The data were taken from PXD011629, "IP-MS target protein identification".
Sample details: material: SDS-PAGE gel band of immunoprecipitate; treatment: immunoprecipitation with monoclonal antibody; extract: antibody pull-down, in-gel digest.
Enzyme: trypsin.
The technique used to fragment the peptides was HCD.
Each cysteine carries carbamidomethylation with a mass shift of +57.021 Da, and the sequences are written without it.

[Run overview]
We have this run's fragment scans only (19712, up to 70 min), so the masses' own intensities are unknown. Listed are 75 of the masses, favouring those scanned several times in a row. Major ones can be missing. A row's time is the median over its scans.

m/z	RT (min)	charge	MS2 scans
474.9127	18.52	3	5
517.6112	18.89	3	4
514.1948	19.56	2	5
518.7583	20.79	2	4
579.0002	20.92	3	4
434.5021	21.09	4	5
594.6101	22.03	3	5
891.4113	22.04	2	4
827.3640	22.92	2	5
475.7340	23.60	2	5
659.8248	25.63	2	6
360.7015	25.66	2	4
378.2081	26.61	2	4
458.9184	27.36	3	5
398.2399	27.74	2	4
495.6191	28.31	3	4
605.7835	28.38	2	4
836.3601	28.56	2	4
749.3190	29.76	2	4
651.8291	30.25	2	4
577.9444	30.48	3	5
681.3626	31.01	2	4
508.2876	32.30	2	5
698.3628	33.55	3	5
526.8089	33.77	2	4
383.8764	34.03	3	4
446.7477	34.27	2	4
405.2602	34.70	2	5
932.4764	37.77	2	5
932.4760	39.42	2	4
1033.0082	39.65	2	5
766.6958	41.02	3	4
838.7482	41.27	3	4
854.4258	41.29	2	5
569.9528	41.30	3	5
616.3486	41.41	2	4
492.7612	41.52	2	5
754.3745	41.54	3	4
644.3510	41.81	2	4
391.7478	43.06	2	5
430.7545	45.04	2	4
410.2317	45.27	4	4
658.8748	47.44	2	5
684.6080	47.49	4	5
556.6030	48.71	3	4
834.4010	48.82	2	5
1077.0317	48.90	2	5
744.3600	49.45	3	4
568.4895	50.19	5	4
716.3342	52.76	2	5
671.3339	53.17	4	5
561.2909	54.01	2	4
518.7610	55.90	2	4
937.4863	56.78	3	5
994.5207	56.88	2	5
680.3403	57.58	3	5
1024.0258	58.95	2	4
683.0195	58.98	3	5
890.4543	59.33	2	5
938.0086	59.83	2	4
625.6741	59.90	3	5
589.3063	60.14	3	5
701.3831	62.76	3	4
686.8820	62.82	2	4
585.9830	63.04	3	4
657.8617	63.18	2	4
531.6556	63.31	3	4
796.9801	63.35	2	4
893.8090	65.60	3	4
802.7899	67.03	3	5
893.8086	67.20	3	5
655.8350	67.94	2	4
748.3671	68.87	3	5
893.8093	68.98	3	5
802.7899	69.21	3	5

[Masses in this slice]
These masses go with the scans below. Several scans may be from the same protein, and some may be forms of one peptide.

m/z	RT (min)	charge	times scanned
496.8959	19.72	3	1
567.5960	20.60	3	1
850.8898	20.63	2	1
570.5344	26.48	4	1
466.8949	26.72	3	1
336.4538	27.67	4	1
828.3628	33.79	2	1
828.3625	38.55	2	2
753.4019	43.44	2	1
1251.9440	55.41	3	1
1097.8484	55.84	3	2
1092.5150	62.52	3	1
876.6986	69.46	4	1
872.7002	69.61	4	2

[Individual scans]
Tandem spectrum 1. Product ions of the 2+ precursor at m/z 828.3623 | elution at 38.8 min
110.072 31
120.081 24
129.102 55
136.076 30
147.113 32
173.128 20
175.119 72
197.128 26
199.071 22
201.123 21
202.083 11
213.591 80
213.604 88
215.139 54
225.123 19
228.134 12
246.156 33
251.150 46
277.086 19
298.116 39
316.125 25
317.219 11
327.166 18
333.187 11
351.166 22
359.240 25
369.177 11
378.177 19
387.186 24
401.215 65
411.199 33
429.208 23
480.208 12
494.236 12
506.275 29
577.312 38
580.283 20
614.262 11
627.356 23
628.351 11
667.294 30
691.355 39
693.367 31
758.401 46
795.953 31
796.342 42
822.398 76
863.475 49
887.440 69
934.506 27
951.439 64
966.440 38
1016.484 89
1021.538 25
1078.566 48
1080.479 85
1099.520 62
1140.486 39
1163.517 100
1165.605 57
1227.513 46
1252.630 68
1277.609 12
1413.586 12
Possible identities:
1. SGGGGLM(ox)EEMNAM(ox)LAR (very high, 99%)
Peak identities:
1163.52	y10-CH4SO
1016.48	y9-CH4SO
1080.48	y9
822.40	y7
175.12	y1
887.44	y8-CH4SO
401.22	a6
951.44	y8
758.40	y7-CH4SO
1227.51	y10
691.36	y6
298.12	b5-H2O
577.31	y5
246.16	y2
411.20	b6-H2O
506.28	y4
316.13	b5
359.24	y3
627.36	y6-CH4SO
429.21	b6
228.13	GGL internal
614.26	y10^2
202.08	b3

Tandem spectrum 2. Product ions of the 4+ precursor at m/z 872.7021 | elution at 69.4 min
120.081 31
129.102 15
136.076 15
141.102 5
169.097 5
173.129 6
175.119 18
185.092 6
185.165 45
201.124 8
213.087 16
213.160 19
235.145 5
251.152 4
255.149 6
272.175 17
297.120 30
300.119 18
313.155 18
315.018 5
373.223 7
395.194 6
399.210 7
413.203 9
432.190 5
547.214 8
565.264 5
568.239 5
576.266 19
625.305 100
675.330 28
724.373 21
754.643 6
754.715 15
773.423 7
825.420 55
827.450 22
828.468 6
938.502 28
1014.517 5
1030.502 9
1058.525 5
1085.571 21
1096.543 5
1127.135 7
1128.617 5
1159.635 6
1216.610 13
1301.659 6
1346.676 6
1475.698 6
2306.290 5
Possible identities:
1. LVPDSLYVPFKEPSQSLLEEMFLTVPESHR (high, 90%)
Peak identities:
625.31	y5
825.42	y7
185.17	a2
120.08	immonium F
938.50	y8
675.33	PDSLYV internal
724.37	y6
1085.57	y9
213.16	b2
576.27	PDSLY internal
175.12	y1
300.12	PDS internal
313.16	y5^2
213.09	PD internal
136.08	immonium Y
1216.61	y10
413.20	PDSL internal
201.12	SL internal
399.21	y3
373.22	PFK internal
185.09	PS internal
173.13	SL-CO internal

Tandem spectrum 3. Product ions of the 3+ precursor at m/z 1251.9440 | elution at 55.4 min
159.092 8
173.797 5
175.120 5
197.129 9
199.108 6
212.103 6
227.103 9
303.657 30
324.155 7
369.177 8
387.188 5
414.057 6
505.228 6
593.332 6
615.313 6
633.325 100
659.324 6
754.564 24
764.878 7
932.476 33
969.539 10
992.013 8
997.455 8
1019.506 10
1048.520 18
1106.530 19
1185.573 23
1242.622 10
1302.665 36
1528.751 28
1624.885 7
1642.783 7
Possible identities:
1. DLTGVNAQSEPVASGWELASVNPEPVSSPTTPPEYK (low, 60%)
Peak identities:
633.33	y5
1302.67	y12
932.48	y8
1528.75	y14
1106.53	y10
1019.51	y9
197.13	PV internal
227.10	EP internal
997.46	b10-H2O
369.18	b4-H2O
159.09	immonium W
324.16	PEP internal
1642.78	y15
764.88	y14^2
212.10	NP internal
615.31	y5-H2O
199.11	PT internal
387.19	b4

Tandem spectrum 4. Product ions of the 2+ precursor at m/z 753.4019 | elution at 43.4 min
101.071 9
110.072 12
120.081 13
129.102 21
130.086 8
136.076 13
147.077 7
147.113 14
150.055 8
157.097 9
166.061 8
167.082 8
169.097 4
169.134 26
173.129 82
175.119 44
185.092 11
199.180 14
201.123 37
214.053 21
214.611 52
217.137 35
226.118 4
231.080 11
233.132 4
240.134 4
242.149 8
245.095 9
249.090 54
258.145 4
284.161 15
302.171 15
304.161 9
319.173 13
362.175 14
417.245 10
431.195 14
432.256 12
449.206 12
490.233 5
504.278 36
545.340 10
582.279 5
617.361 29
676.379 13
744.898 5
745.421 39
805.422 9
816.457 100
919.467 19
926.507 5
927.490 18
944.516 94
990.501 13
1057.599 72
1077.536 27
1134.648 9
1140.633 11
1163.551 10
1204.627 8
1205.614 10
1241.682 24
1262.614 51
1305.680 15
Possible identities:
1. TVTM(ox)LQAQLSLER (very high, 99%)
Peak identities:
816.46	y7
944.52	y8
173.13	a2
1057.60	y9
249.09	TM(ox) internal
175.12	y1
745.42	y6
201.12	b2
504.28	y4
617.36	y5
1241.68	y11-CH4SO
927.49	y8-NH3
302.17	b3
284.16	b3-H2O
1305.68	y11
362.18	TM(ox)L internal
431.20	b4-H2O
449.21	b4
231.08	TM(ox)-H2O internal
1140.63	y10-CH4SO
417.25	y3
101.07	immonium Q
304.16	y2
1204.63	y10
242.15	LQ internal
926.51	y8-H2O
490.23	TM(ox)LQ internal

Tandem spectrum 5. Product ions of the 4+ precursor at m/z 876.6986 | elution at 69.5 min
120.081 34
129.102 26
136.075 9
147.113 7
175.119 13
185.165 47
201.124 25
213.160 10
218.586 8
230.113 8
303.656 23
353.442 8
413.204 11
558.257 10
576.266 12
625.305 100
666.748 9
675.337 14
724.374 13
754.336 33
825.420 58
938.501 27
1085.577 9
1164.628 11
Against scan 2, the neutral mass is about 15.99 Da heavier. Shared peaks include scan 2's b2, y1, y5, y6, y7, y8 and y9.
Possible identities:
1. LVPDSLYVPFKEPSQSLLEEM(ox)FLTVPESHR (low, 60%)
Peak identities:
625.31	y5
825.42	y7
185.17	a2
120.08	immonium F
938.50	y8
201.12	SL internal
675.34	PDSLYV internal
175.12	y1
724.37	y6
576.27	PDSLY internal
413.20	PDSL internal
213.16	b2
1085.58	y9
136.08	immonium Y

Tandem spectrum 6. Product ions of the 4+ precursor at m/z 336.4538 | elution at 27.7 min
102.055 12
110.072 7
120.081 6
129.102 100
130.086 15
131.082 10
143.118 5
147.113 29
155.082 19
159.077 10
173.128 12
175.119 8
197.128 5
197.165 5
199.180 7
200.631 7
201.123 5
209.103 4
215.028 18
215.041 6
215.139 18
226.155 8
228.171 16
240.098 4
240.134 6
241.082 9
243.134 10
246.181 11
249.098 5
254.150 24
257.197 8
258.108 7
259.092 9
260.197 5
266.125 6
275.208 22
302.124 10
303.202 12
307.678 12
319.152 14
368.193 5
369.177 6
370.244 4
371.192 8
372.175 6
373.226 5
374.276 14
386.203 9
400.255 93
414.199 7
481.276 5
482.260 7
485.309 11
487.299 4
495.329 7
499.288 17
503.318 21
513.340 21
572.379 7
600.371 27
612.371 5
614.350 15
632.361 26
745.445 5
Possible identities:
1. VKQELLEEVKK (very high, 99%)
Peak identities:
129.10	y1-H2O
147.11	y1
632.36	y5
275.21	y2
503.32	y4
499.29	KQEL internal
228.17	b2
614.35	y5-H2O
130.09	y1-NH3
374.28	y3
307.68	y5-H2O^2
102.06	immonium E
485.31	y4-H2O
386.20	KQE internal
257.20	y2-H2O
371.19	QEL internal
372.18	LEE internal
368.19	KQE-H2O internal
373.23	y6^2
745.45	y6

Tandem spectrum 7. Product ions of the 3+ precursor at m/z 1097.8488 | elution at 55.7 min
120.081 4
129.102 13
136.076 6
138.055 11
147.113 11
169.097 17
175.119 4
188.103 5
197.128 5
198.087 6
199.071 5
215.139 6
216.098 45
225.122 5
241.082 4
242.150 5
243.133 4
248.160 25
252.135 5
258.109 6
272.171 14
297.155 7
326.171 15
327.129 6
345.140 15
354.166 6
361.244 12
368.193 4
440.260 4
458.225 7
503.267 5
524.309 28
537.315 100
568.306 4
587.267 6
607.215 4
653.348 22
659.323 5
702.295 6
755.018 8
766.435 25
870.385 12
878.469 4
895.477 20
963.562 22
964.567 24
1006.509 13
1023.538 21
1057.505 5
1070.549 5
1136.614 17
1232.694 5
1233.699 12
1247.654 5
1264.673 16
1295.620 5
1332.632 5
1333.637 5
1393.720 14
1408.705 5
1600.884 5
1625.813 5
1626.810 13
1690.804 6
Possible identities:
1. NTELEDSVQQM(ox)YTTNQEQLQEIEYLTK (very high, 99%)
Peak identities:
216.10	b2
524.31	y4
248.16	y2
766.44	y6
653.35	y5
1023.54	y8
895.48	y7
1136.61	y9
1264.67	y10
345.14	b3
1393.72	y11
129.10	y1-H2O
1006.51	y8-NH3
870.39	b8-H2O
361.24	y3
147.11	y1
458.23	b4
702.30	b6
587.27	b5
327.13	b3-H2O
198.09	b2-H2O
258.11	QE internal
136.08	immonium Y
215.14	LT internal
242.15	QL internal
197.13	LT-H2O internal
503.27	y8-H2O^2
188.10	a2
1247.65	y10-NH3
1295.62	y21^2
225.12	EL-H2O internal
199.07	b2-NH3
243.13	EL internal
Further peaks fit a co-eluting peptide: KPAAGLSAAPVPTAPAAGAPLM(ox)DFGNDFVPPAPR (3+), giving y1 175.12, y2 272.17, y4 440.26, y5 537.32, b11 963.56, b14 1232.69

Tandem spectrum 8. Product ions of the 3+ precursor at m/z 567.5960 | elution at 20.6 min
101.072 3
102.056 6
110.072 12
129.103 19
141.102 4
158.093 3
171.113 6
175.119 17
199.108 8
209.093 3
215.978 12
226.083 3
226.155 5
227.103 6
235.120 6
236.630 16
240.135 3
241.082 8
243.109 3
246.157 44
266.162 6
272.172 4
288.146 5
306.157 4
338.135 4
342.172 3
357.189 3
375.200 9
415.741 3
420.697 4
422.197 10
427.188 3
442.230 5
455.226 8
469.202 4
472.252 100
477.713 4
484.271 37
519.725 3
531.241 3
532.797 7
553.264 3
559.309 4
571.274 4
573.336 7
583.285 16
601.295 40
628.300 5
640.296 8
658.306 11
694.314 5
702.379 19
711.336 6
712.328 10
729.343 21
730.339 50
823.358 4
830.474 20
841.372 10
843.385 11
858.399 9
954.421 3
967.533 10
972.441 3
Possible identities:
1. TPKDESANQEEPEAR (very high, 99%)
Peak identities:
472.25	y4
730.34	y6
246.16	y2
601.30	y5
729.34	b7
175.12	y1
236.63	y4^2
583.29	y5-H2O
843.39	b8
658.31	b6
841.37	y7-NH3
422.20	b8^2
858.40	y7
375.20	y3
640.30	b6-H2O
199.11	b2
455.23	y4-NH3
171.11	a2
711.34	b7-H2O
102.06	immonium E
227.10	EP internal
442.23	b4
226.16	PK internal
628.30	PKDESA internal
571.27	b5
477.71	b9-NH3^2
420.70	y7-H2O^2
553.26	b5-H2O
158.09	y1-NH3
972.44	y8
101.07	immonium Q
209.09	EP-H2O internal
243.11	NQ internal
954.42	b9-NH3
357.19	y3-H2O
Further peaks fit a co-eluting peptide: APHKESTLPR (2+), giving y2 272.17, b3 306.16, y5 573.34, y6 702.38, y7 830.47, y8 967.53

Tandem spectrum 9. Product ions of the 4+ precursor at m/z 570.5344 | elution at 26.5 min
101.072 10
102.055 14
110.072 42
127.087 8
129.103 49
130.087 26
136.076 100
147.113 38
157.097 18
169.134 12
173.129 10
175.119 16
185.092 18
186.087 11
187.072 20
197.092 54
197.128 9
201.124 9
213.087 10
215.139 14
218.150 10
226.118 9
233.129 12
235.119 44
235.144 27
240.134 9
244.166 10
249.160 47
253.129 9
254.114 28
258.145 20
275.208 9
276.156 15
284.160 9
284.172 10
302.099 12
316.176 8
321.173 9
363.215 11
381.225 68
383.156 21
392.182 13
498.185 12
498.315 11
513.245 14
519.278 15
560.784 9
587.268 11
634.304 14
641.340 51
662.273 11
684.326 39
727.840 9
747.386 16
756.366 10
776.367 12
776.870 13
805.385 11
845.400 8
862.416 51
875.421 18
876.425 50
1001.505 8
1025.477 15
Possible identities:
1. ITSLQGQPSPDEEENEHLKK (high, 90%)
Peak identities:
129.10	y1-H2O
110.07	immonium H
684.33	y11^2
147.11	y1
130.09	y1-NH3
215.14	b2
102.06	immonium E
776.87	y13^2 M+1
776.37	y13^2
101.07	immonium Q
727.84	y12^2
284.16	b3-H2O
275.21	y2
197.13	b2-H2O

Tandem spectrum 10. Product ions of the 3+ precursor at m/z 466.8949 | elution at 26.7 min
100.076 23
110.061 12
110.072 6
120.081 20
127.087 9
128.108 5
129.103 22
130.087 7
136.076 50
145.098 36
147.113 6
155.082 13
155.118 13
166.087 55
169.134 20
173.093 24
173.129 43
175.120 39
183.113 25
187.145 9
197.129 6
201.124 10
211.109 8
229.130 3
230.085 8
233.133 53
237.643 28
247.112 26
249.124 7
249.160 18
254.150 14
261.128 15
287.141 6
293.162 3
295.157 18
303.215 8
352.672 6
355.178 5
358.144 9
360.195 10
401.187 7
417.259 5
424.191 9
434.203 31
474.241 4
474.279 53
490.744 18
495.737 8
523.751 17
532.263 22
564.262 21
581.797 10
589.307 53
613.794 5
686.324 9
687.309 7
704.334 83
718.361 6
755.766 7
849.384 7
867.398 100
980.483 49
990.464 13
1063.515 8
Possible identities:
1. ATVM(ox)LYDDGNKR (very high, 99%)
Peak identities:
867.40	y7
704.33	y6
474.28	y4
589.31	y5
233.13	M(ox)L-CO internal
136.08	immonium Y
980.48	y8
173.13	TV-CO internal
175.12	y1
145.10	a2
434.20	y7^2
237.64	y4^2
247.11	VM(ox) internal
183.11	TV-H2O internal
173.09	b2
532.26	y9-CH4SO^2
564.26	y9^2
490.74	y8^2
295.16	y5^2
261.13	M(ox)L internal
254.15	b3-H2O
155.08	b2-H2O
360.20	VM(ox)L internal
581.80	y10-CH4SO^2
201.12	TV internal
686.32	y6-H2O
424.19	M(ox)LY internal
1063.52	y9-CH4SO
303.22	y2
401.19	b4-H2O
849.38	y7-H2O
687.31	y6-NH3
352.67	y6^2
417.26	y3
613.79	y10^2
229.13	y4-NH3^2

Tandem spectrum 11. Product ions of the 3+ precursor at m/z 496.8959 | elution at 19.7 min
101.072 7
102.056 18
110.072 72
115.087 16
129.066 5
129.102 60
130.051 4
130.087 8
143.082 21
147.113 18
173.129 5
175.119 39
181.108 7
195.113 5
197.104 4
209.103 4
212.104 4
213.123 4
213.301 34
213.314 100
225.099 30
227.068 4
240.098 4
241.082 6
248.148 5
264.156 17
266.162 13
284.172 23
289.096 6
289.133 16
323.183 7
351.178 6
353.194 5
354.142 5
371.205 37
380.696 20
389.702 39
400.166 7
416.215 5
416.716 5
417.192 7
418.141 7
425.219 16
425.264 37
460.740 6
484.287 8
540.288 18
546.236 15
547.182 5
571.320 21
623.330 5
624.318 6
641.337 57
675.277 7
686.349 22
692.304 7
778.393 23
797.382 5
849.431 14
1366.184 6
Possible identities:
1. KCQEEQDSLSHK (very high, 99%)
Peak identities:
110.07	immonium H
129.10	y1-H2O
371.21	y3
284.17	y2
686.35	y6
571.32	y5
147.11	y1
102.06	immonium E
289.13	b2
546.24	b4
266.16	y2-H2O
484.29	y4
130.09	y1-NH3
675.28	b5
400.17	b3-NH3
417.19	b3
101.07	immonium Q
418.14	CQE internal
797.38	y7-NH3
353.19	y3-H2O
547.18	CQEE internal

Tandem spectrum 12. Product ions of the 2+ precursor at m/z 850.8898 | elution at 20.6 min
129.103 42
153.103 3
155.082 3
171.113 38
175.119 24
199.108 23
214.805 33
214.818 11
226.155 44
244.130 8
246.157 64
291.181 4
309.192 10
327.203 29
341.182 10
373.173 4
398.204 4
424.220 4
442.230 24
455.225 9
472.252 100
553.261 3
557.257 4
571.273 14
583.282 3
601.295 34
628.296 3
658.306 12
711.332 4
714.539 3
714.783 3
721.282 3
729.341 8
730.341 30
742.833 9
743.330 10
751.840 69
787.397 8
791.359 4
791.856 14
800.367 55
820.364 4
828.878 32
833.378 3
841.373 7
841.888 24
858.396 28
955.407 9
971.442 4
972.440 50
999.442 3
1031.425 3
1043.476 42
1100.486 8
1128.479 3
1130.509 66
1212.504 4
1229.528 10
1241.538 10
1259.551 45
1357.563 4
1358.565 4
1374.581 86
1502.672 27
Same neutral mass as scan 8, at another charge and at about the same time. Recurring here: scan 8's b7, y1, y2, y4, y5, y6, y7 and y8.
Possible identities:
1. TPKDESANQEEPEAR (very high, 99%)
Peak identities:
472.25	y4
1374.58	y12
751.84	y13^2
1130.51	y10
246.16	y2
800.37	y14^2
972.44	y8
1259.55	y11
226.16	PK internal
1043.48	y9
171.11	a2
601.30	y5
730.34	y6
327.20	b3
858.40	y7
1502.67	y13
442.23	b4
841.89	p-H2O^2
175.12	y1
199.11	b2
571.27	b5
791.86	y14-NH3^2
658.31	b6
1229.53	b11
743.33	y13-NH3^2
1241.54	y11-H2O
309.19	b3-H2O
341.18	PKD internal
455.23	y4-NH3
742.83	y13-H2O^2
955.41	y8-NH3
1100.49	b10
244.13	KD internal
729.34	b7
841.37	y7-NH3
557.26	PKDES internal
1212.50	b11-NH3
711.33	b7-H2O
971.44	b9
1358.57	y12-NH3 M+1
424.22	b4-H2O
1357.56	y12-NH3
373.17	KDE internal
791.36	y14-H2O^2
628.30	PKDESA internal
553.26	b5-H2O
583.28	y5-H2O

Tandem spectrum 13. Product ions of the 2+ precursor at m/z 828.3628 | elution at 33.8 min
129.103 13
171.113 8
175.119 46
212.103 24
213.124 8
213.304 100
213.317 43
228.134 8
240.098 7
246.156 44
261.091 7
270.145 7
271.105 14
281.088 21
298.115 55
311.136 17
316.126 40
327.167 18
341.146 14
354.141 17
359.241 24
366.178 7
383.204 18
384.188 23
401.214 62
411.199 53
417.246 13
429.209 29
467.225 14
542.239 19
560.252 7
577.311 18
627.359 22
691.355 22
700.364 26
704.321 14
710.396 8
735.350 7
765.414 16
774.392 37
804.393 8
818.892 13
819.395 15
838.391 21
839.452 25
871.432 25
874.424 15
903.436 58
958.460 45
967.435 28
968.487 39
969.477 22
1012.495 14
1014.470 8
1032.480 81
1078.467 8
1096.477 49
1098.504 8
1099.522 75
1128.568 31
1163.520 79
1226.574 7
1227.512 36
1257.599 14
Same precursor as scan 1, but 5 min earlier. A modification may sit on another residue here, which would move the fragments between the two sites. Recurring here: scan 1's b5, b6, y1, y2, y3, y5, y6 and y10.
Possible identities:
1. SGGGGLMEEM(ox)NAM(ox)LAR (very high, 99%)
Peak identities:
1032.48	y9-CH4SO
1163.52	y10-CH4SO
401.21	a6
903.44	y8-CH4SO
298.12	b5-H2O
411.20	b6-H2O
1096.48	y9
175.12	y1
246.16	y2
316.13	b5
774.39	y7-CH4SO
1227.51	y10
429.21	b6
967.44	y8
359.24	y3
627.36	y6-CH4SO
691.36	y6
838.39	y7
542.24	b7-H2O
577.31	y5
228.13	GGL internal
1078.47	y9-H2O
560.25	b7
Further peaks fit a co-eluting peptide: TSPNEGLSGNPADLER (2+), giving y3 417.25, y6 700.36, y8 871.43, y9 958.46, y11 1128.57, y12 1257.60

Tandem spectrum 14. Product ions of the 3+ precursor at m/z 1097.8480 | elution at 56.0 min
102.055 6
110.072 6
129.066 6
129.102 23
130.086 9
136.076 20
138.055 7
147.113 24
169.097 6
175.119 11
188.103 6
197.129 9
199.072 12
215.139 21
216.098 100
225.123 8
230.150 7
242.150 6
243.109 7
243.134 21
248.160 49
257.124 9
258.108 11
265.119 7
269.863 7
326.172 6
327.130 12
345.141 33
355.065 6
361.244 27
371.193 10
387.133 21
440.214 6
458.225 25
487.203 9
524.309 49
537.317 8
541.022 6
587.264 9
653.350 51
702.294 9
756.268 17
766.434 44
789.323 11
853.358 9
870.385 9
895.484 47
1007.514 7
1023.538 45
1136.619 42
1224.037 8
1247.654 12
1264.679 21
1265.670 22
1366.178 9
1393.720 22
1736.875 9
The same precursor as scan 7 and at about the same time. Recurring here: that scan's y4, y5, y6, y7, y8, y9, y10 and y11.
Possible identities:
1. NTELEDSVQQM(ox)YTTNQEQLQEIEYLTK (very high, 99%)
Peak identities:
216.10	b2
653.35	y5
248.16	y2
524.31	y4
895.48	y7
1023.54	y8
766.43	y6
1136.62	y9
345.14	b3
361.24	y3
458.23	b4
147.11	y1
129.10	y1-H2O
1393.72	y11
1264.68	y10
215.14	LT internal
243.13	EL internal
136.08	immonium Y
327.13	b3-H2O
1247.65	y10-NH3
199.07	b2-NH3
258.11	QE internal
789.32	b7
371.19	EQL internal
257.12	QQ internal
130.09	y1-NH3
702.29	b6
197.13	LT-H2O internal
487.20	ELED internal
1736.88	y14
870.39	b8-H2O
587.26	b5
225.12	EL-H2O internal
243.11	NQ internal
230.15	y2-H2O
265.12	YT internal
242.15	QL internal
102.06	immonium E
188.10	a2
440.21	b4-H2O

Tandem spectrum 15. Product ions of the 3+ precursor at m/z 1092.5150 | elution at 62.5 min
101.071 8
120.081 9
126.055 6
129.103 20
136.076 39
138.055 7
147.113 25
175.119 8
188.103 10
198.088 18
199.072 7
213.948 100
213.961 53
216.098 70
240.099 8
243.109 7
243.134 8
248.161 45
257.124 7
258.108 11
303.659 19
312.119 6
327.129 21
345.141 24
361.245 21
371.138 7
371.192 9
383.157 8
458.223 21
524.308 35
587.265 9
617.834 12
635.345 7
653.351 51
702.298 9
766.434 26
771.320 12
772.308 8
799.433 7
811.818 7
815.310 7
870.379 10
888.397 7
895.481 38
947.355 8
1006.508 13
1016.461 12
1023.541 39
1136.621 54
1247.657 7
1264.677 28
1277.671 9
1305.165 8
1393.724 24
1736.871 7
Relative to scan 14, the neutral mass is about 16.00 Da lighter. Shared peaks include that scan's y5, y6, y7, y8, y9, y10, y11 and y14.
Possible identities:
1. NTELEDSVQQMYTTNQEQLQEIEYLTK (very high, 99%)
Peak identities:
216.10	b2
1136.62	y9
653.35	y5
248.16	y2
1023.54	y8
136.08	immonium Y
895.48	y7
524.31	y4
1264.68	y10
766.43	y6
147.11	y1
1393.72	y11
345.14	b3
361.25	y3
327.13	b3-H2O
458.22	b4
129.10	y1-H2O
198.09	b2-H2O
1006.51	y8-NH3
771.32	b7-H2O
1016.46	b9
258.11	QE internal
188.10	a2
870.38	b8-H2O
587.27	b5
371.19	EQL internal
702.30	b6
240.10	QE-H2O internal
243.13	EL internal
772.31	b7-NH3
101.07	immonium Q
1736.87	y14
1247.66	y10-NH3
635.35	y5-H2O
243.11	NQ internal
888.40	b8
257.12	QQ internal
199.07	b2-NH3

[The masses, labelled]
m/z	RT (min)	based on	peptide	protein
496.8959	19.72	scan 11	KCQEEQDSLSHK	CDR2
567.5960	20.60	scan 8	TPKDESANQEEPEAR	VASP
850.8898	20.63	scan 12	TPKDESANQEEPEAR	VASP
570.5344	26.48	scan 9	ITSLQGQPSPDEEENEHLKK	CDR2
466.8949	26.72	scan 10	ATVM(ox)LYDDGNKR	VASP
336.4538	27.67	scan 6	VKQELLEEVKK	VASP
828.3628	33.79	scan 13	SGGGGLMEEM(ox)NAM(ox)LAR	VASP
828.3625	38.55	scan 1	SGGGGLM(ox)EEMNAM(ox)LAR	VASP
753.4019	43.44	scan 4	TVTM(ox)LQAQLSLER	CDR2
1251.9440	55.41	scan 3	DLTGVNAQSEPVASGWELASVNPEPVSSPTTPPEYK (uncertain)	CDR2, if the peptide is right
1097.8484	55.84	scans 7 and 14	NTELEDSVQQM(ox)YTTNQEQLQEIEYLTK	CDR2
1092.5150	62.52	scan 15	NTELEDSVQQMYTTNQEQLQEIEYLTK	CDR2
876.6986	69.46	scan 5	LVPDSLYVPFKEPSQSLLEEM(ox)FLTVPESHR (uncertain)	CDR2, if the peptide is right
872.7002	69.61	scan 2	LVPDSLYVPFKEPSQSLLEEMFLTVPESHR	CDR2

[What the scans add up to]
- Scans 1, 6, 8, 10, 12 and 13: 4 peptides of Vasodilator-stimulated phosphoprotein (VASP, P50552, Homo sapiens). These scans cover residues 11-22, 258-273, 284-298 and 347-357 of its 380 residues.
- Scans 2, 4, 7, 9, 11, 14 and 15: 5 peptides of Cerebellar degeneration-related protein 2 (CDR2, Q01850, Homo sapiens). These scans cover residues 42-68, 181-213, 274-303 and 366-377 of its 454 residues. Scans 3 and 5 may belong here too.